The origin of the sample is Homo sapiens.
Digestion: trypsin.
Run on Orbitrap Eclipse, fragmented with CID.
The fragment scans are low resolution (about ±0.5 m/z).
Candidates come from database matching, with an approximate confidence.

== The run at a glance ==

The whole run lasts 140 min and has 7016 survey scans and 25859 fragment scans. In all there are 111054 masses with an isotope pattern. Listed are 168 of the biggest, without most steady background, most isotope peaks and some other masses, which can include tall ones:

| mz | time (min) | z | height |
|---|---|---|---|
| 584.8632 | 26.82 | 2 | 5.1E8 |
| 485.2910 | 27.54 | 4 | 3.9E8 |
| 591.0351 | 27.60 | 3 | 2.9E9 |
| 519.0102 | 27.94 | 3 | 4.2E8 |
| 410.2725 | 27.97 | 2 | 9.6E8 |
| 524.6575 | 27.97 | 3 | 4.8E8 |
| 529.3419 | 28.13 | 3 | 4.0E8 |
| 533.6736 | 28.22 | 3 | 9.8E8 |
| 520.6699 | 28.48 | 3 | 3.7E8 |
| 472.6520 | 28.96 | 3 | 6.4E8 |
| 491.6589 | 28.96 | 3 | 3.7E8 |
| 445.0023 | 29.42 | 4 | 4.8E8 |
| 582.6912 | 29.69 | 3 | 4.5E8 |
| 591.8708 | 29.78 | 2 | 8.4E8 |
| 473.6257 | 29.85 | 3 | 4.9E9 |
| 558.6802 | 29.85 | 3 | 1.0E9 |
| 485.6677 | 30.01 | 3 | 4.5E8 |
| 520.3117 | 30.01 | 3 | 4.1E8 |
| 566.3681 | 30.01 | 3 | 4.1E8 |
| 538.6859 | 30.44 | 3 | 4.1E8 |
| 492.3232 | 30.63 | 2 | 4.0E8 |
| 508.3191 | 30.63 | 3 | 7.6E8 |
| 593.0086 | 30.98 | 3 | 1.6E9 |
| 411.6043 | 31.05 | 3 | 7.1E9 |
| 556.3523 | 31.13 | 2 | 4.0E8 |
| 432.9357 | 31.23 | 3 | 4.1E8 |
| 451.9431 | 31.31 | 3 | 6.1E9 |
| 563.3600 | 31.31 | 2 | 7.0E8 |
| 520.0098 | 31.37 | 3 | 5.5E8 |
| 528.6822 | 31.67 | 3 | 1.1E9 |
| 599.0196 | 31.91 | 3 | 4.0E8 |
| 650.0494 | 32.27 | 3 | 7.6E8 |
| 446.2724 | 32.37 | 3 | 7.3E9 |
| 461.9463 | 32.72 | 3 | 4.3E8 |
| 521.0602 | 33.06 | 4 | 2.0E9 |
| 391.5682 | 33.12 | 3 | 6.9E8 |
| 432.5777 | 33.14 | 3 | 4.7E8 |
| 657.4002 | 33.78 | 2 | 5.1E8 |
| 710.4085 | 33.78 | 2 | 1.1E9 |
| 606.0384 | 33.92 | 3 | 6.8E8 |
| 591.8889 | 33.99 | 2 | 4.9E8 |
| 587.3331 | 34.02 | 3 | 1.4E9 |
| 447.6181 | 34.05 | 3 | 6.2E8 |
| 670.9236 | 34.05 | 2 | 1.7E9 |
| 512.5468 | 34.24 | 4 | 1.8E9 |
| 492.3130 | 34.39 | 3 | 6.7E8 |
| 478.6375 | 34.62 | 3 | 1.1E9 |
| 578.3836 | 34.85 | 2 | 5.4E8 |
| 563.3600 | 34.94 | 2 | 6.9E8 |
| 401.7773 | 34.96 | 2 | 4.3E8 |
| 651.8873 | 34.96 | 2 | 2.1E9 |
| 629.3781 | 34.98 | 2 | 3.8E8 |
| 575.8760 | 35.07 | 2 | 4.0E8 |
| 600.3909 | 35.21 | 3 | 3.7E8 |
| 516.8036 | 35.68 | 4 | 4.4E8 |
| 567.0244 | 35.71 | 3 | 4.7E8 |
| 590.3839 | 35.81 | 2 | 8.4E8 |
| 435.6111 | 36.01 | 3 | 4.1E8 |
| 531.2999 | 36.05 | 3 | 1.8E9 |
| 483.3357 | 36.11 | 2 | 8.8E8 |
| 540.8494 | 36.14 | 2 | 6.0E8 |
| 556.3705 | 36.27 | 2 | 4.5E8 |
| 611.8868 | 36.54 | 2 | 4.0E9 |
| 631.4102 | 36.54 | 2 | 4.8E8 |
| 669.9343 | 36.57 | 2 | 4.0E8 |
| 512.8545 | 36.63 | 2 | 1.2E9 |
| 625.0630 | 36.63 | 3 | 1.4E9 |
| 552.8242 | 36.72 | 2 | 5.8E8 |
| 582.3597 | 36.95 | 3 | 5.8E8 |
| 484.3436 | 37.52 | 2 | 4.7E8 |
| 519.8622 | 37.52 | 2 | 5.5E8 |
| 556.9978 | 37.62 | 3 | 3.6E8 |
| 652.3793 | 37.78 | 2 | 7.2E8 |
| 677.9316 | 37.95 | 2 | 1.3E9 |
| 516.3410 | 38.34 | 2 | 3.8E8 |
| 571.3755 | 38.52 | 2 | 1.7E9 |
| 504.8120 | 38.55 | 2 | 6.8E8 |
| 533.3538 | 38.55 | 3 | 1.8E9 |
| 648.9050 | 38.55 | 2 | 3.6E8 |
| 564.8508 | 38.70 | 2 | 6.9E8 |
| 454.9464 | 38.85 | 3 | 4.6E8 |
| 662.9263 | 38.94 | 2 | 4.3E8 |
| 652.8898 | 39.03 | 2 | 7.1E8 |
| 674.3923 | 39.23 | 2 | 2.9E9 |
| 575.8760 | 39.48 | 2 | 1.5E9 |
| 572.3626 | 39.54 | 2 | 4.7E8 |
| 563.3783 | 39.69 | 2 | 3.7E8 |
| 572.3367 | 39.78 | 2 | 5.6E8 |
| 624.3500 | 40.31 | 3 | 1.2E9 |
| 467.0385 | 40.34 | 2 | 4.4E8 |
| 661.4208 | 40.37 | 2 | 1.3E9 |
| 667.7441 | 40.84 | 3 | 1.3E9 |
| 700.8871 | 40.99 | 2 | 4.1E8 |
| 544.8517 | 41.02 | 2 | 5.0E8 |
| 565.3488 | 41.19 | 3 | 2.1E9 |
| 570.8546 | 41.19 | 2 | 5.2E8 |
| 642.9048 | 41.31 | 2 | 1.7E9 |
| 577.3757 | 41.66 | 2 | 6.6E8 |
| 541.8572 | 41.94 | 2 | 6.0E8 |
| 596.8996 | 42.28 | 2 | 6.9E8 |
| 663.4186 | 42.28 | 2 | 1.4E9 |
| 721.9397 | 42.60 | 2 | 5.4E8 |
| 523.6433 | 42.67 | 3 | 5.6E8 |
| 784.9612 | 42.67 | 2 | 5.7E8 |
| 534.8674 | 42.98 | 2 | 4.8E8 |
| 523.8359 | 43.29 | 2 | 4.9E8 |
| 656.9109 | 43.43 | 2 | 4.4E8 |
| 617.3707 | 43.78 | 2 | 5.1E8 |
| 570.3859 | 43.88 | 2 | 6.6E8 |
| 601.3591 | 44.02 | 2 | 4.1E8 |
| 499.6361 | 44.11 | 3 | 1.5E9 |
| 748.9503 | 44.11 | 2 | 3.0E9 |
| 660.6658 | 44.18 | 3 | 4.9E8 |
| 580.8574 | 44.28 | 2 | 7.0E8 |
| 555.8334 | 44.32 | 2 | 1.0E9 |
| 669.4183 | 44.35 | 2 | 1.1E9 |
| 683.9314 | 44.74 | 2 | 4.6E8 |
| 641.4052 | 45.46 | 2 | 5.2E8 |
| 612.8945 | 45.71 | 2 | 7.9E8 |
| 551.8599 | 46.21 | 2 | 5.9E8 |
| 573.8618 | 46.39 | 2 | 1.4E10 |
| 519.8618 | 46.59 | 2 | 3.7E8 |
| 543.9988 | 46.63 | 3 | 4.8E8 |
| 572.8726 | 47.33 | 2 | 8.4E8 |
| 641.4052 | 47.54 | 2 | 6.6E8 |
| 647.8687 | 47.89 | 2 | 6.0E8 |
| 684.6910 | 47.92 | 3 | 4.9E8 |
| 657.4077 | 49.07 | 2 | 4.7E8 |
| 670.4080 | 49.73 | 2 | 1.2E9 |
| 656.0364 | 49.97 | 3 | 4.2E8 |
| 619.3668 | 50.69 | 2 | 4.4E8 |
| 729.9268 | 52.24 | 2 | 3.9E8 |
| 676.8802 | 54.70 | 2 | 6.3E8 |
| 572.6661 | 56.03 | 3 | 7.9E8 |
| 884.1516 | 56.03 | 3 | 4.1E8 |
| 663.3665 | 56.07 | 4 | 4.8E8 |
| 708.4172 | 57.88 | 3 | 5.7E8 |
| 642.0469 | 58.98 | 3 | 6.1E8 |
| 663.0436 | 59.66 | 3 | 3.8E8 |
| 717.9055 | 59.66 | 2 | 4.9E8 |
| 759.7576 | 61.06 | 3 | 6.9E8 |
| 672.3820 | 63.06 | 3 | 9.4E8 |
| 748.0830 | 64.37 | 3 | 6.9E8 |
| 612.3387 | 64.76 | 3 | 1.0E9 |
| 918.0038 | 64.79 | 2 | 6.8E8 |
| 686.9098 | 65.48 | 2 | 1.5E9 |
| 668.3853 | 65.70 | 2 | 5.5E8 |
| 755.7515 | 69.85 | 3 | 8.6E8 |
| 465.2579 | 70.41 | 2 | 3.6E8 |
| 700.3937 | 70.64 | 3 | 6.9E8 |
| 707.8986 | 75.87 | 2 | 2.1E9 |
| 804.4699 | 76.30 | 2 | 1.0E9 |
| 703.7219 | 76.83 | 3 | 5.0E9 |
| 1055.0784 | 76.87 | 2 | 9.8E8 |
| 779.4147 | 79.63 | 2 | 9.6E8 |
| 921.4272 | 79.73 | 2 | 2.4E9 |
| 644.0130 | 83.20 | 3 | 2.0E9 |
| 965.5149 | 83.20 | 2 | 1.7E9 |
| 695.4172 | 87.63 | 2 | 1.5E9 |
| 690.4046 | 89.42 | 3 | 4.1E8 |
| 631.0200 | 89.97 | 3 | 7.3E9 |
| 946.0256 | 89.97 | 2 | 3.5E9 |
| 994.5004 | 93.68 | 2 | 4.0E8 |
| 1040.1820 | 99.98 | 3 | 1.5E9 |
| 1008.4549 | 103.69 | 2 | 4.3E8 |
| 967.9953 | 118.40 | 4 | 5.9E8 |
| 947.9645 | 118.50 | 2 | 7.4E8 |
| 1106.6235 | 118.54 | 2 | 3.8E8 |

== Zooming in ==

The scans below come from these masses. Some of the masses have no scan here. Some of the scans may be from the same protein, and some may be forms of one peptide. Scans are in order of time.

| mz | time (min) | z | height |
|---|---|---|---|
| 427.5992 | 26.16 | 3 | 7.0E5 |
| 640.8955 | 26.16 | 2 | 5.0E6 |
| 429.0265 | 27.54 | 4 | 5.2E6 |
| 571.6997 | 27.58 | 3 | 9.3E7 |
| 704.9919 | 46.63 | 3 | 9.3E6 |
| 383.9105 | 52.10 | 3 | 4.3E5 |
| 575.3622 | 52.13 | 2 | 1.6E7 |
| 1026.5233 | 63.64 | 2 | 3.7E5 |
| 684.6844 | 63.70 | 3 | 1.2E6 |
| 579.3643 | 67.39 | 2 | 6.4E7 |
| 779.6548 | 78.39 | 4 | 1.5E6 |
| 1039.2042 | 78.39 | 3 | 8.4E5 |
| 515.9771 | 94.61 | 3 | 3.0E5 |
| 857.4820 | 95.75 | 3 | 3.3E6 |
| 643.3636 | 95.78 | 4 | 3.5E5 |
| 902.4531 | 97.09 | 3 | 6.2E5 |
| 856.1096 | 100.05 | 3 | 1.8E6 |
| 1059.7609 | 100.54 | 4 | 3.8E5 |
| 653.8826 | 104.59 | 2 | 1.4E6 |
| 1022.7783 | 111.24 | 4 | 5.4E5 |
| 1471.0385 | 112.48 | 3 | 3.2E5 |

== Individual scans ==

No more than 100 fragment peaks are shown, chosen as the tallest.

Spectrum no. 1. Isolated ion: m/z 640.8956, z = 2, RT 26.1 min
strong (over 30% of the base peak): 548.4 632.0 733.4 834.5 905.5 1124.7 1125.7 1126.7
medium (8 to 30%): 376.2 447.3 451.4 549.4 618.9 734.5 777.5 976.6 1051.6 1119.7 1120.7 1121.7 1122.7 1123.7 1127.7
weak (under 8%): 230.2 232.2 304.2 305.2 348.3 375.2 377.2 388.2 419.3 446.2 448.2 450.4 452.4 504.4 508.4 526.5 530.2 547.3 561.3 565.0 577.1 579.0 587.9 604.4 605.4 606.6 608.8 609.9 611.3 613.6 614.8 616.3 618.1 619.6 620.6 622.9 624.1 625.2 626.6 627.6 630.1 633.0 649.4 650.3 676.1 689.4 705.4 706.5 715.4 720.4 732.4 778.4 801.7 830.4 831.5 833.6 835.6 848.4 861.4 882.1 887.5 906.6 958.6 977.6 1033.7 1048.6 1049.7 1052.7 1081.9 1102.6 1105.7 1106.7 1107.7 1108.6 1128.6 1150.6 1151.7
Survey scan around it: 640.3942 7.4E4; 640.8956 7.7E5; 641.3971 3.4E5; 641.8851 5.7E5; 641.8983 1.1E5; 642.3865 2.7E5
Marked peaks:
  451.4 y1 +K(+304.21)
  548.4 y2 +P
  649.4 y3 +T
  720.4 y4 +A
  777.5 y5 +G
  834.5 y6 +G
  905.5 y7 +A
  376.2 b1 +(+304.21)-A
  447.3 b2 +A
  504.4 b3 +G
  561.3 b4 +G
  733.4 b6 +AT
  830.4 b7 +P
  887.5 y7-18
  715.4 b6-18
  348.3 a1
  604.4 a5
  705.4 a6
  632.0 precursor-18^2
  377.2 b1+i
  448.2 b2+i
  452.4 y1+i
  549.4 y2+i
  650.3 y3+i
  734.5 b6+i
  778.4 y5+i
  835.6 y6+i
  906.6 y7+i
Proposed sequence: (+304.21)-AAGGATPK(+304.21)
Conf.: 99%

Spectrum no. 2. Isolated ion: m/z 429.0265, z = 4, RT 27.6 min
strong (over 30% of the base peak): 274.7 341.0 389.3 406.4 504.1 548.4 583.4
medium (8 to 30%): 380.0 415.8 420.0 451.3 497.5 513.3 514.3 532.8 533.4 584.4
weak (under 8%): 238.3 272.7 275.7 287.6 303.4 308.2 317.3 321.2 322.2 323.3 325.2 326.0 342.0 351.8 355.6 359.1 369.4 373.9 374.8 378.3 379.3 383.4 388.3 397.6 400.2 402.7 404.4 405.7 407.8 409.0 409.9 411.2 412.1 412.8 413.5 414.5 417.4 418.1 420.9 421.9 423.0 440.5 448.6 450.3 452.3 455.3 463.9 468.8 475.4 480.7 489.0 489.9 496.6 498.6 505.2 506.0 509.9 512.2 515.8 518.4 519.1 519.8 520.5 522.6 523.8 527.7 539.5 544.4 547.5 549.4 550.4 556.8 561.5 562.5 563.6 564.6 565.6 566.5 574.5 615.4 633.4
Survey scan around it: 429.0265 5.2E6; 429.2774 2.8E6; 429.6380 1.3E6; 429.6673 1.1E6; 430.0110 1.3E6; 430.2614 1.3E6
Marked peaks:
  451.3 y1 +K(+304.21)
  548.4 y2 +P
  274.7 y2^2
  389.3 y5^2 +GAT
  497.5 b5^2
  532.8 b6^2 +A
  583.4 b7^2 +T
  452.3 y1+i
  549.4 y2+i
Proposed sequence: (+304.21)-K(+304.21)AAGGATPK(+304.21)
Conf.: 98%

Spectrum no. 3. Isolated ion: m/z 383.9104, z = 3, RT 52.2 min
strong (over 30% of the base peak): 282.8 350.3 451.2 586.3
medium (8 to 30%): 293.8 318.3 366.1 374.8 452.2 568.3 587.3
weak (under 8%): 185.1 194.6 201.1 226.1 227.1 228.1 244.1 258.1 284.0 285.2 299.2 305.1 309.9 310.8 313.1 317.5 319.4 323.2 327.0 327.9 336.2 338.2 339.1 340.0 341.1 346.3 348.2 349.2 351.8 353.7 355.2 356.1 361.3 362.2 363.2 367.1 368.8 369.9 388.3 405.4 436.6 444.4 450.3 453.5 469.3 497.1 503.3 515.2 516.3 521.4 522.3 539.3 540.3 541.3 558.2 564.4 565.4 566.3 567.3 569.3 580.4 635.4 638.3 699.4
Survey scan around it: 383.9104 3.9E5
Marked peaks:
  451.2 y1 +K(+304.21)
  564.4 y2 +L
  282.8 y2^2
  635.4 y3 +A
  318.3 y3^2
  503.3 y7^2
  515.2 b6
  586.3 b7 +A
  293.8 b7^2
  350.3 b8^2 +L
  568.3 b7-18
  452.2 y1+i
  516.3 b6+i
  565.4 y2+i
  569.3 b7-18+i
  587.3 b7+i
Proposed sequence: SGVSLAALK(+304.21)
Conf.: 99%

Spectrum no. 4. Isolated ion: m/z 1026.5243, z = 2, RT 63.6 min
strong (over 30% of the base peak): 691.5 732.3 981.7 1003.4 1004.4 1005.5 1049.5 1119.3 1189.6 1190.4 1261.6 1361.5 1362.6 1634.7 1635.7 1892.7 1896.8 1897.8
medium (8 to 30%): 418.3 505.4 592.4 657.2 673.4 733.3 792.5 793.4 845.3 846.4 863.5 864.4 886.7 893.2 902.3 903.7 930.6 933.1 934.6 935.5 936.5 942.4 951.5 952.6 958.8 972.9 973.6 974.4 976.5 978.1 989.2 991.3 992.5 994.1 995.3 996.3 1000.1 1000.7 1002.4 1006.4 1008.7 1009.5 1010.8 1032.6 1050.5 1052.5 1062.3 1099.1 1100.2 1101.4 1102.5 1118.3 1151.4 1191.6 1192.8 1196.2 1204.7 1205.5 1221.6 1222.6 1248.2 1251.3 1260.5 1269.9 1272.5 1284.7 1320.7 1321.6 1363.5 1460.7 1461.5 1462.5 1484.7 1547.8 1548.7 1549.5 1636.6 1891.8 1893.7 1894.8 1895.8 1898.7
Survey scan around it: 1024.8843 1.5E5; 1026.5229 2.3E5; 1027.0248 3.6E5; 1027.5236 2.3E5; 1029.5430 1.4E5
Marked peaks:
  732.3 y5
  902.3 y7 +AV
  1003.4 y8 +T
  1118.3 y9 +D
  1189.6 y10 +A
  1260.5 y11 +A
  1361.5 y12 +T
  1460.7 y13 +V
  1547.8 y14 +S
  1634.7 y15 +S
  418.3 b1 +(+304.21)-L
  505.4 b2 +S
  592.4 b3 +S
  691.5 b4 +V
  792.5 b5 +T
  863.5 b6 +A
  934.6 b7 +A
  1049.5 b8 +D
  1221.6 b10 +TA
  1320.7 b11 +V
  1101.4 y9-17
  673.4 b4-18
  733.3 y5+i
  793.4 b5+i
  864.4 b6+i
  935.5 b7+i
  1050.5 b8+i
  1321.6 b11+i
  1548.7 y14+i
Proposed sequence: (+304.21)-LSSVTAADTAVYYC(+57.02)AR
Conf.: 99%

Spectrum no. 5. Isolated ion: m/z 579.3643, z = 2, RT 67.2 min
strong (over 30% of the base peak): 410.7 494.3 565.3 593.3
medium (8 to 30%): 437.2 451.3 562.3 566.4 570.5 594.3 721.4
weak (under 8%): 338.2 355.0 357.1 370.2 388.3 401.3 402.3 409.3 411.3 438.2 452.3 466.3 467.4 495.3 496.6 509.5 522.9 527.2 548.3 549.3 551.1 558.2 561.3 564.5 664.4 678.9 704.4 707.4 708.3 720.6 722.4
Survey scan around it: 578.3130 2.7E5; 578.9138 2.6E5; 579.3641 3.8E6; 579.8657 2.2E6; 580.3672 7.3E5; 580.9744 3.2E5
Marked peaks: nothing assigned
Proposed sequence: unassigned

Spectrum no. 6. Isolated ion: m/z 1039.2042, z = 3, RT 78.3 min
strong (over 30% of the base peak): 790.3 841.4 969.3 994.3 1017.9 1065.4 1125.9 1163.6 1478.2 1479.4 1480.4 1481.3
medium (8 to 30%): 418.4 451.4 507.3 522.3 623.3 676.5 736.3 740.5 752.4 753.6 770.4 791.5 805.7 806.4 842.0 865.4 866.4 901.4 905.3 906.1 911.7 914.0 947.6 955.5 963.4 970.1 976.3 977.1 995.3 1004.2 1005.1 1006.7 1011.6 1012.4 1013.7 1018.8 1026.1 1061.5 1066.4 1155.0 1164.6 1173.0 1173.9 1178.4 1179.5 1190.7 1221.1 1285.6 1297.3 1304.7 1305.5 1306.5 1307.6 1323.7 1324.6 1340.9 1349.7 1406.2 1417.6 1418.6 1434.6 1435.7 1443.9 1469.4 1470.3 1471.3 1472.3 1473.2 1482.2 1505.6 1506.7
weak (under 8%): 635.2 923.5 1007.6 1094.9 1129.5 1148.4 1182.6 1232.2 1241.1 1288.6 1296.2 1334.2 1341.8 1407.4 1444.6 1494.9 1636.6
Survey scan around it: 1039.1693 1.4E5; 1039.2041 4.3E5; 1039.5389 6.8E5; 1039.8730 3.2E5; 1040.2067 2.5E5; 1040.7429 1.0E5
Marked peaks:
  507.3 y4
  635.2 y5 +Q
  736.3 y6 +T
  865.4 y7 +E
  994.3 y8 +E
  1065.4 y9 +A
  1178.4 y10 +L
  1306.5 y11 +Q
  1434.6 y12 +Q
  1505.6 y13 +A
  1636.6 y14 +M
  947.6 y16^2 +EQ
  1163.6 y17^2 +K(+304.21)
  1221.1 y18^2 +D
  1285.6 y19^2 +E
  1349.7 y20^2 +Q
  790.3 b4
  676.5 b6^2 +K(+304.21)E
  740.5 b7^2 +Q
  841.4 b9^2 +MA
  905.3 b10^2 +Q
  969.3 b11^2 +Q
  1026.1 b12^2 +L
  1061.5 b13^2 +A
  1125.9 b14^2 +E
  1190.7 b15^2 +E
  1241.1 b16^2 +T
  1334.2 b18^2 +QG
  1471.3 b20^2 +FQ
  1288.6 y11-18
  1417.6 y12-17
  1232.2 b16-18^2
  1296.2 b17-18^2
  1323.7 a6
  791.5 b4+i
  866.4 y7+i
  995.3 y8+i
  1066.4 y9+i
  1179.5 y10+i
  1307.6 y11+i
  1435.7 y12+i
  1506.7 y13+i
Proposed sequence: (+304.21)-LQEDK(+304.21)EQMAQQLAEETQGFQR
Conf.: 99%

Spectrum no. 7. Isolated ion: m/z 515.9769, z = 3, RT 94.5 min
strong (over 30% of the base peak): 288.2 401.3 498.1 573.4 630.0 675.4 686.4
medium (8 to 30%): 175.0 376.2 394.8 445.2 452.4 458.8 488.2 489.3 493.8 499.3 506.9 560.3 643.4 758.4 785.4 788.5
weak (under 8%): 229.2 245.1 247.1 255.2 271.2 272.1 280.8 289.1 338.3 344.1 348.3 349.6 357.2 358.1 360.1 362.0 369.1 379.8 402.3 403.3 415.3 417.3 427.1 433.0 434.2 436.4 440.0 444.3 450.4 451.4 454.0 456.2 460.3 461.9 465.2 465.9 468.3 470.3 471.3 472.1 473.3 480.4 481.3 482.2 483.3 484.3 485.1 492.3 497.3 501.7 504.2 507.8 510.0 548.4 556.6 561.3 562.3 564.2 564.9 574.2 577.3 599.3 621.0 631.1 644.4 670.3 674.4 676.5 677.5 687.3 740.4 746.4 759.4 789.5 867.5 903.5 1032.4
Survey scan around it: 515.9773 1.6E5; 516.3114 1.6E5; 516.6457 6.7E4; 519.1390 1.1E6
Marked peaks:
  175.0 y1 +R
  288.2 y2 +I
  401.3 y3 +L
  643.4 y5 +EL
  758.4 y6 +D
  493.8 y8^2 +DL
  376.2 b1 +(+304.21)-A
  560.3 b3 +LA
  675.4 b4 +D
  788.5 b5 +L
  394.8 b5^2
  903.5 b6 +D
  452.4 b6^2
  1032.4 b7 +E
  573.4 b8^2 +L
  630.0 b9^2 +L
  686.4 b10^2 +I
  348.3 a1
  402.3 y3+i
  561.3 b3+i
  644.4 y5+i
  676.5 b4+i
  759.4 y6+i
  789.5 b5+i
Proposed sequence: (+304.21)-ALADLDELLIR
Conf.: 99%

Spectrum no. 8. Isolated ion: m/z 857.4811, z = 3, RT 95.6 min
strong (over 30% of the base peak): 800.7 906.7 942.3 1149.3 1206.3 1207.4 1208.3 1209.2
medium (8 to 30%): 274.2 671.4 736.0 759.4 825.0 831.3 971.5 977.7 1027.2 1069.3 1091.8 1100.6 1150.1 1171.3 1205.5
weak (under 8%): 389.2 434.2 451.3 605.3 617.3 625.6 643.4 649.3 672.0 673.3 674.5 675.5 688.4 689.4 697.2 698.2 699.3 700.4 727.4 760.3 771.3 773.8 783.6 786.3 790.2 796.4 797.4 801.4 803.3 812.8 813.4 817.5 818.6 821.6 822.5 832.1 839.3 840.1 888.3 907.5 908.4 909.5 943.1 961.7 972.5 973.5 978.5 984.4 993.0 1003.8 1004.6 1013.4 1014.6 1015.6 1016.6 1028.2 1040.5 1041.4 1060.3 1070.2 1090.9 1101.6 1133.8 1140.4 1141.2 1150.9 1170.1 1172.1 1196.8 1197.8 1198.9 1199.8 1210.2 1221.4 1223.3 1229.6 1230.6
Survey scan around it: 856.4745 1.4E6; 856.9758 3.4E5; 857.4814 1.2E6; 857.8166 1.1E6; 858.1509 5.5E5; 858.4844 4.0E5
Marked peaks:
  274.2 y2 +VR
  389.2 y3 +D
  617.3 y5 +VE
  688.4 y6 +A
  759.4 y7 +A
  971.5 y9 +LV
  1100.6 y10 +E
  1229.6 y11 +E
  831.3 y12^2 +K(+304.21)
  1069.3 y16^2
  434.2 b1 +(+304.21)-E
  649.3 b3 +SQ
  796.4 b4 +F
  909.5 b5 +L
  736.0 b7^2 +K(+304.21)E
  800.7 b8^2 +E
  906.7 b10^2 +LV
  942.3 b11^2 +A
  977.7 b12^2 +A
  1027.2 b13^2 +V
  1091.8 b14^2 +E
  1149.3 b15^2 +D
  671.4 b6^2 or y6-17
  689.4 y6+i
  760.3 y7+i
  797.4 b4+i
  972.5 y9+i
  1101.6 y10+i
  1230.6 y11+i
Proposed sequence: (+304.21)-ESQFLK(+304.21)EELVAAVEDVR
Conf.: 99%

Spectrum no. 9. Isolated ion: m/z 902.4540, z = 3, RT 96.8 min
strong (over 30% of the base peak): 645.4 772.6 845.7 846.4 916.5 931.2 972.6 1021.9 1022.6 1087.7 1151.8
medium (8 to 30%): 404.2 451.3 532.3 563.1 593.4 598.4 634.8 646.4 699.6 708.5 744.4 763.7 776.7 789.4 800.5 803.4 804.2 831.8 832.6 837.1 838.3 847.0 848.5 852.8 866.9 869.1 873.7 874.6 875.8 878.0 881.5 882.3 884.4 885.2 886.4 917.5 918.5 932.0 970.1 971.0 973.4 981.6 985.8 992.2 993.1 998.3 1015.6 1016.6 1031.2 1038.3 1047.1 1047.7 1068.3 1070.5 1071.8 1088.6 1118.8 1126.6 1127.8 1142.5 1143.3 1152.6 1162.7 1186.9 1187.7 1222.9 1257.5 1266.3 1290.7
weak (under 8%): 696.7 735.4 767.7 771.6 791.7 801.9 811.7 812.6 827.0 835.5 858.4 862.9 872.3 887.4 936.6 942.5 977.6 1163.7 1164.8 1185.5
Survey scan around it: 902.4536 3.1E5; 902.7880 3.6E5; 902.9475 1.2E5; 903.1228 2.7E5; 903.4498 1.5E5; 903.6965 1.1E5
Marked peaks:
  404.2 y4
  532.3 y5 +Q
  645.4 y6 +L
  744.4 y7 +V
  916.5 y9 +AT
  1015.6 y10 +V
  1162.7 y11 +F
  1290.7 y12 +Q
  800.5 b5
  942.5 b7 +AA
  1070.5 b8 +Q
  1185.5 b9 +D
  593.4 b9^2
  708.5 b11^2 +TE
  772.6 b12^2 +Q
  846.4 b13^2 +F
  931.2 b15^2 +VA
  981.6 b16^2 +T
  1031.2 b17^2 +V
  1087.7 b18^2 +L
  1151.8 b19^2 +Q
  1222.9 b21^2 +AA
  1266.3 b22^2 +S
  972.6 b16-18^2
  646.4 y6+i
  917.5 y9+i
  1016.6 y10+i
  1163.7 y11+i
Proposed sequence: (+304.21)-DGHADAAQDTEQFVATVLQAASR
Conf.: 99%

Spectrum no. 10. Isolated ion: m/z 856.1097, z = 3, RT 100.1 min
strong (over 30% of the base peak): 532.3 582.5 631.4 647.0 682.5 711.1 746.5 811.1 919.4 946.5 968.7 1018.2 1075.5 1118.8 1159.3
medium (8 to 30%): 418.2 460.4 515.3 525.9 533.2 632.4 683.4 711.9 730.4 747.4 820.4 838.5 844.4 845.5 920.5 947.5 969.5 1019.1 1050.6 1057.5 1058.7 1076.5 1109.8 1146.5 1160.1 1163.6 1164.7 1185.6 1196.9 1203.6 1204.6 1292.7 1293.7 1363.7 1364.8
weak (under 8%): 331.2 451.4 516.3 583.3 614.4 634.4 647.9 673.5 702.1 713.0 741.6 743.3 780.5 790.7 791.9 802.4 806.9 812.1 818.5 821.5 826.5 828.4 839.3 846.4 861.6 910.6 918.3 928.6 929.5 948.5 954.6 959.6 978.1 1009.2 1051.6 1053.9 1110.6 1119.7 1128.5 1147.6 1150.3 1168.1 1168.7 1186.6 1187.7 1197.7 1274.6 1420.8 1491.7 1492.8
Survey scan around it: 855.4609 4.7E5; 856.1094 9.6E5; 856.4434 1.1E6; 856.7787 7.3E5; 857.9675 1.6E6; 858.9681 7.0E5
Marked peaks:
  331.2 y3 +VGR
  418.2 y4 +S
  532.3 y5 +N
  631.4 y6 +V
  730.4 y7 +V
  845.5 y8 +D
  946.5 y9 +T
  1146.5 y11 +AE
  1203.6 y12 +G
  1274.6 y13 +A
  634.4 b3 +(+304.21)-DIT
  820.4 b4 +W
  460.4 b5^2 +V
  1050.6 b6 +M
  525.9 b6^2
  1163.6 b7 +L
  582.5 b7^2
  1292.7 b8 +E
  647.0 b8^2
  1363.7 b9 +A
  682.5 b9^2
  1420.8 b10 +G
  711.1 b10^2
  1491.7 b11 +A
  746.5 b11^2
  811.1 b12^2 +E
  861.6 b13^2 +T
  968.7 b15^2 +DV
  1018.2 b16^2 +V
  1118.8 b18^2 +NS
  1168.1 b19^2 +V
  1196.9 b20^2 +G
  614.4 y6-17
  828.4 y8-17
  928.6 y9-18
  929.5 y9-17
  1057.5 y10-18
  1128.5 y11-18
  1185.6 y12-18
  1109.8 b18-18^2
  1159.3 b19-18^2
  515.3 y5-17 or b2-18
  919.4 b14^2 or b5
  1075.5 y10 or b17^2
  632.4 y6+i
  821.5 b4+i
  846.4 y8+i
  947.5 y9+i
  1051.6 b6+i
  1147.6 y11+i
  1164.7 b7+i
  1204.6 y12+i
  1293.7 b8+i
  1364.8 b9+i
  1492.8 b11+i
Proposed sequence: (+304.21)-DITWVMLEAGAETDVVNSVGR
Conf.: 99%

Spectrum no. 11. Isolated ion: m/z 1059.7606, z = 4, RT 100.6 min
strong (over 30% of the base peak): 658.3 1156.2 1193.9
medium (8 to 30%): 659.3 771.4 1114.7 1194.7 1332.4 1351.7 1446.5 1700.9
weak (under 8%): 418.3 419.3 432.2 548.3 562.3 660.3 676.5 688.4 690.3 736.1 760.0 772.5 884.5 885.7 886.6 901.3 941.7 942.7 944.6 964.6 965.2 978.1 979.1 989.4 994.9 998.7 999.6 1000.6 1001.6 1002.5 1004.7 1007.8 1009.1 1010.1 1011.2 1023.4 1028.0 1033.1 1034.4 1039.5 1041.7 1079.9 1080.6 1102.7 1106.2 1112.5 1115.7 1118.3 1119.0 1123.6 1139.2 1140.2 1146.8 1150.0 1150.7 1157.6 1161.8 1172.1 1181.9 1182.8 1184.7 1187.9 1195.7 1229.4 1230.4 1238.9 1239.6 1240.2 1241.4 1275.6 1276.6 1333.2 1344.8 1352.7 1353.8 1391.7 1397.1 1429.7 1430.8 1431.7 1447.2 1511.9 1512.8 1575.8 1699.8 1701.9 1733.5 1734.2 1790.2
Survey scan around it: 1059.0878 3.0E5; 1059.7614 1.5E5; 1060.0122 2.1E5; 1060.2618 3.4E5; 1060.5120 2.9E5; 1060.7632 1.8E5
Marked peaks:
  658.3 y5
  771.4 y6 +I
  884.5 y7 +L
  999.6 y8 +D
  1351.7 b9
  1139.2 b20^2
  1332.4 b23^2 +SLW
  1446.5 b25^2 +EV
  1511.9 b26^2 +M
  1575.8 b27^2 +Q
  1156.2 b30^3 +SDL
  1193.9 b31^3 +I
  1431.7 b10-17
  659.3 y5+i
  772.5 y6+i
  1000.6 y8+i
  1352.7 b9+i
Proposed sequence: (+304.21)-AFEETQIDIPGGGSHGGSTMSLWEVMQSDLIPEEQR
Conf.: 99%

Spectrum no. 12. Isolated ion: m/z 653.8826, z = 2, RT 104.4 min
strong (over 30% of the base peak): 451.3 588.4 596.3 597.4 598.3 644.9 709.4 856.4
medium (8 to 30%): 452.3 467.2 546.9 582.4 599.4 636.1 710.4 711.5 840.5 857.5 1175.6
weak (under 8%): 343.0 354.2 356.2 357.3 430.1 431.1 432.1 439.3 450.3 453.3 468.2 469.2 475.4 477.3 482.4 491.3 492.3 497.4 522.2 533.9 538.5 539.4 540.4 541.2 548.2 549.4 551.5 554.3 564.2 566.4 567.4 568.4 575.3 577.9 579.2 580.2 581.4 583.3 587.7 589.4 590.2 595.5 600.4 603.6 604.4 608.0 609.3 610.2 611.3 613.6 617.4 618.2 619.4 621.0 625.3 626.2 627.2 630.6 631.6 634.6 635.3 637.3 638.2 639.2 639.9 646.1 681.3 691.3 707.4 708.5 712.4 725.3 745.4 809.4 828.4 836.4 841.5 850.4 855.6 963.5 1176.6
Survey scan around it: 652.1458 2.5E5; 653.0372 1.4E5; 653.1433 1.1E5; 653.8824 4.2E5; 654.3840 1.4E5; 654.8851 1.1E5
Marked peaks: nothing assigned
Proposed sequence: no confident match

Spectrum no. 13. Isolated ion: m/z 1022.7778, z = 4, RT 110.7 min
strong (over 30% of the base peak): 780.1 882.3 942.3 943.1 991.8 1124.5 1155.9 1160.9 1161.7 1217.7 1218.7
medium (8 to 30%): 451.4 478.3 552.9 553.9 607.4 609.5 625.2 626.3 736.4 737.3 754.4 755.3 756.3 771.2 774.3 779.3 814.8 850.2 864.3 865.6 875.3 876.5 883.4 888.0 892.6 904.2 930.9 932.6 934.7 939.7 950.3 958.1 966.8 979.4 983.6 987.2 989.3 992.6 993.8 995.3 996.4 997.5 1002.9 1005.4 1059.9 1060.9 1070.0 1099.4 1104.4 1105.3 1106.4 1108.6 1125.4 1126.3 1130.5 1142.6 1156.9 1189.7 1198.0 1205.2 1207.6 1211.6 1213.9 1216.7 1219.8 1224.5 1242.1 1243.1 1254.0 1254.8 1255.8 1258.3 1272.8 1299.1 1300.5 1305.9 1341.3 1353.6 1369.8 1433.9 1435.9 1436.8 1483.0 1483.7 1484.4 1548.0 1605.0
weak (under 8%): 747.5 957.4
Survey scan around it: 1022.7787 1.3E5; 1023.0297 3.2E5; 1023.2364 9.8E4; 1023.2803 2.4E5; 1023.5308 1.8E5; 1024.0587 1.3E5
Marked peaks:
  478.3 y4
  625.2 y5 +F
  754.4 y6 +E
  882.3 y7 +Q
  995.3 y8 +L
  1124.5 y9 +E
  747.5 b4
  991.8 b6 +ED
  892.6 b13^2
  942.3 b14^2 +V
  1160.9 b18^2
  1254.0 b20^2 +GE
  1483.0 b24^2
  737.3 y6-17
  1104.4 b7 or b17^2
  1217.7 y21^2 or b8
  755.3 y6+i
  883.4 y7+i
  992.6 b6+i
  1125.4 y9+i
Proposed sequence: (+304.21)-LSELEDLLPSRPEVPNIIGETEEVELQEFDSTR
Conf.: 99%

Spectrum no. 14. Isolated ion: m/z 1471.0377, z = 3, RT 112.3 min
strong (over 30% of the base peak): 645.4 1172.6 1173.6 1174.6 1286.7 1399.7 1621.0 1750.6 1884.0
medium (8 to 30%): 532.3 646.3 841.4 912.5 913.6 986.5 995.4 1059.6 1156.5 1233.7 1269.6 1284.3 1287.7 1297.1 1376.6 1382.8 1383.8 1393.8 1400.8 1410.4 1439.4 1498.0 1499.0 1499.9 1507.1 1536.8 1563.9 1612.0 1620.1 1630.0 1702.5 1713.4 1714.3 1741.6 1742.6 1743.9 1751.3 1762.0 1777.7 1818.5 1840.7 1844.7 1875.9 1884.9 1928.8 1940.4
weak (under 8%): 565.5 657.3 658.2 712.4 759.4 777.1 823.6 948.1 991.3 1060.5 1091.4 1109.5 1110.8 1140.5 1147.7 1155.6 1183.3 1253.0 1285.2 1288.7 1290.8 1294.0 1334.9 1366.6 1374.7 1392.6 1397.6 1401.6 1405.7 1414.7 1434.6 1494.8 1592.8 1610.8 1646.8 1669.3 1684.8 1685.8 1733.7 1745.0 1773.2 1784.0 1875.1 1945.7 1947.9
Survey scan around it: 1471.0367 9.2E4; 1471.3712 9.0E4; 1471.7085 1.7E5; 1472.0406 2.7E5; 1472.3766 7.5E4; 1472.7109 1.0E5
Marked peaks:
  565.5 y2 +NK(+304.21)
  712.4 y3 +M(+15.99)
  841.4 y4 +E
  912.5 y5 +A
  1059.6 y6 +F
  1173.6 y7 +N
  1286.7 y8 +L
  1399.7 y9 +L
  1147.7 y17^2
  1233.7 y19^2 +GD
  1284.3 y20^2 +T
  1334.9 y21^2 +T
  1684.8 y27^2
  1713.4 y28^2 +G
  1777.7 y29^2 +E
  1884.0 y31^2 +PD
  1940.4 y32^2 +L
  532.3 b2 +(+304.21)-NI
  645.4 b3 +L
  986.5 b6 +PDE
  1172.6 b8 +GE
  1269.6 b9 +P
  1844.7 b14
  1383.8 b23^2
  1507.1 b25^2 +FV
  1750.6 b29^2
  1156.5 y7-17
  1382.8 y9-17
  1928.8 b15-17
  1374.7 b23-18^2
  1610.8 b27-18^2
  1620.1 y26^2 or b27^2
  1743.9 b13 or y12-17
  646.3 b3+i
  913.6 y5+i
  1060.5 y6+i
  1174.6 y7+i
  1287.7 y8+i
  1400.8 y9+i
Proposed sequence: (+304.21)-NILPDEGEPTDEETTGDISDSMDFVLLNFAEM(+15.99)NK(+304.21)
Conf.: 99%

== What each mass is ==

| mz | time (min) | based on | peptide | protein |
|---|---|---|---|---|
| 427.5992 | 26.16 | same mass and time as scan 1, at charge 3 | (+304.21)-AAGGATPK(+304.21) | H1-2 |
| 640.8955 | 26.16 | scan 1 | (+304.21)-AAGGATPK(+304.21) | H1-2 |
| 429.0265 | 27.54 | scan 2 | (+304.21)-K(+304.21)AAGGATPK(+304.21) | H1-2 |
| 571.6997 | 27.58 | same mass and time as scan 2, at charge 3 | (+304.21)-K(+304.21)AAGGATPK(+304.21) | H1-2 |
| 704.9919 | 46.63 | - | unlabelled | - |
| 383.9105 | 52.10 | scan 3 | SGVSLAALK(+304.21) | H1-2 (or a close relative) |
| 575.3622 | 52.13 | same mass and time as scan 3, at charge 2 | SGVSLAALK(+304.21) | H1-2 (or a close relative) |
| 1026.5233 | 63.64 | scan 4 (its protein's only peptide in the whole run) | (+304.21)-LSSVTAADTAVYYC(+57.02)AR | IGHV4-4 (or a close relative) (rests on one peptide) |
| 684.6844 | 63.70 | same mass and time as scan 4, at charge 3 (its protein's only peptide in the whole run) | (+304.21)-LSSVTAADTAVYYC(+57.02)AR | IGHV4-4 (or a close relative) (rests on one peptide) |
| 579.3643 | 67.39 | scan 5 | unlabelled | - |
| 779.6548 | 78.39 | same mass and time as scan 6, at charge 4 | (+304.21)-LQEDK(+304.21)EQMAQQLAEETQGFQR | PLEC |
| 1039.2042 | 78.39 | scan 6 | (+304.21)-LQEDK(+304.21)EQMAQQLAEETQGFQR | PLEC |
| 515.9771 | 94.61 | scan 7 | (+304.21)-ALADLDELLIR | HSPG2 |
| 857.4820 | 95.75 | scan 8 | (+304.21)-ESQFLK(+304.21)EELVAAVEDVR | CTNNA1 |
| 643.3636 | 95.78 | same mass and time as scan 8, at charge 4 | (+304.21)-ESQFLK(+304.21)EELVAAVEDVR | CTNNA1 |
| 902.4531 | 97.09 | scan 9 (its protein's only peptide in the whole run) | (+304.21)-DGHADAAQDTEQFVATVLQAASR | BRAT1 (rests on one peptide) |
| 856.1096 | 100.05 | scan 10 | (+304.21)-DITWVMLEAGAETDVVNSVGR | ANKMY2 |
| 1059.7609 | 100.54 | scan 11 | (+304.21)-AFEETQIDIPGGGSHGGSTMSLWEVMQSDLIPEEQR | PLEC |
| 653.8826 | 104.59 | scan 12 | unlabelled | - |
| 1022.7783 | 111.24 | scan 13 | (+304.21)-LSELEDLLPSRPEVPNIIGETEEVELQEFDSTR | DNAJA2 |
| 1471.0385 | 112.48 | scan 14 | (+304.21)-NILPDEGEPTDEETTGDISDSMDFVLLNFAEM(+15.99)NK(+304.21) | VPS35 |

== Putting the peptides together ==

- Scans 1, 2 and 3: 3 peptides of Histone H1.2 (H1-2, P16403). These scans cover residues 55-63 and 140-148 of its 213 residues. 1 of the peptides could also come from a close relative.
- Scans 6 and 11: 2 peptides of Plectin (PLEC, Q15149). These scans cover residues 2483-2503 and 3703-3738 of its 4684 residues.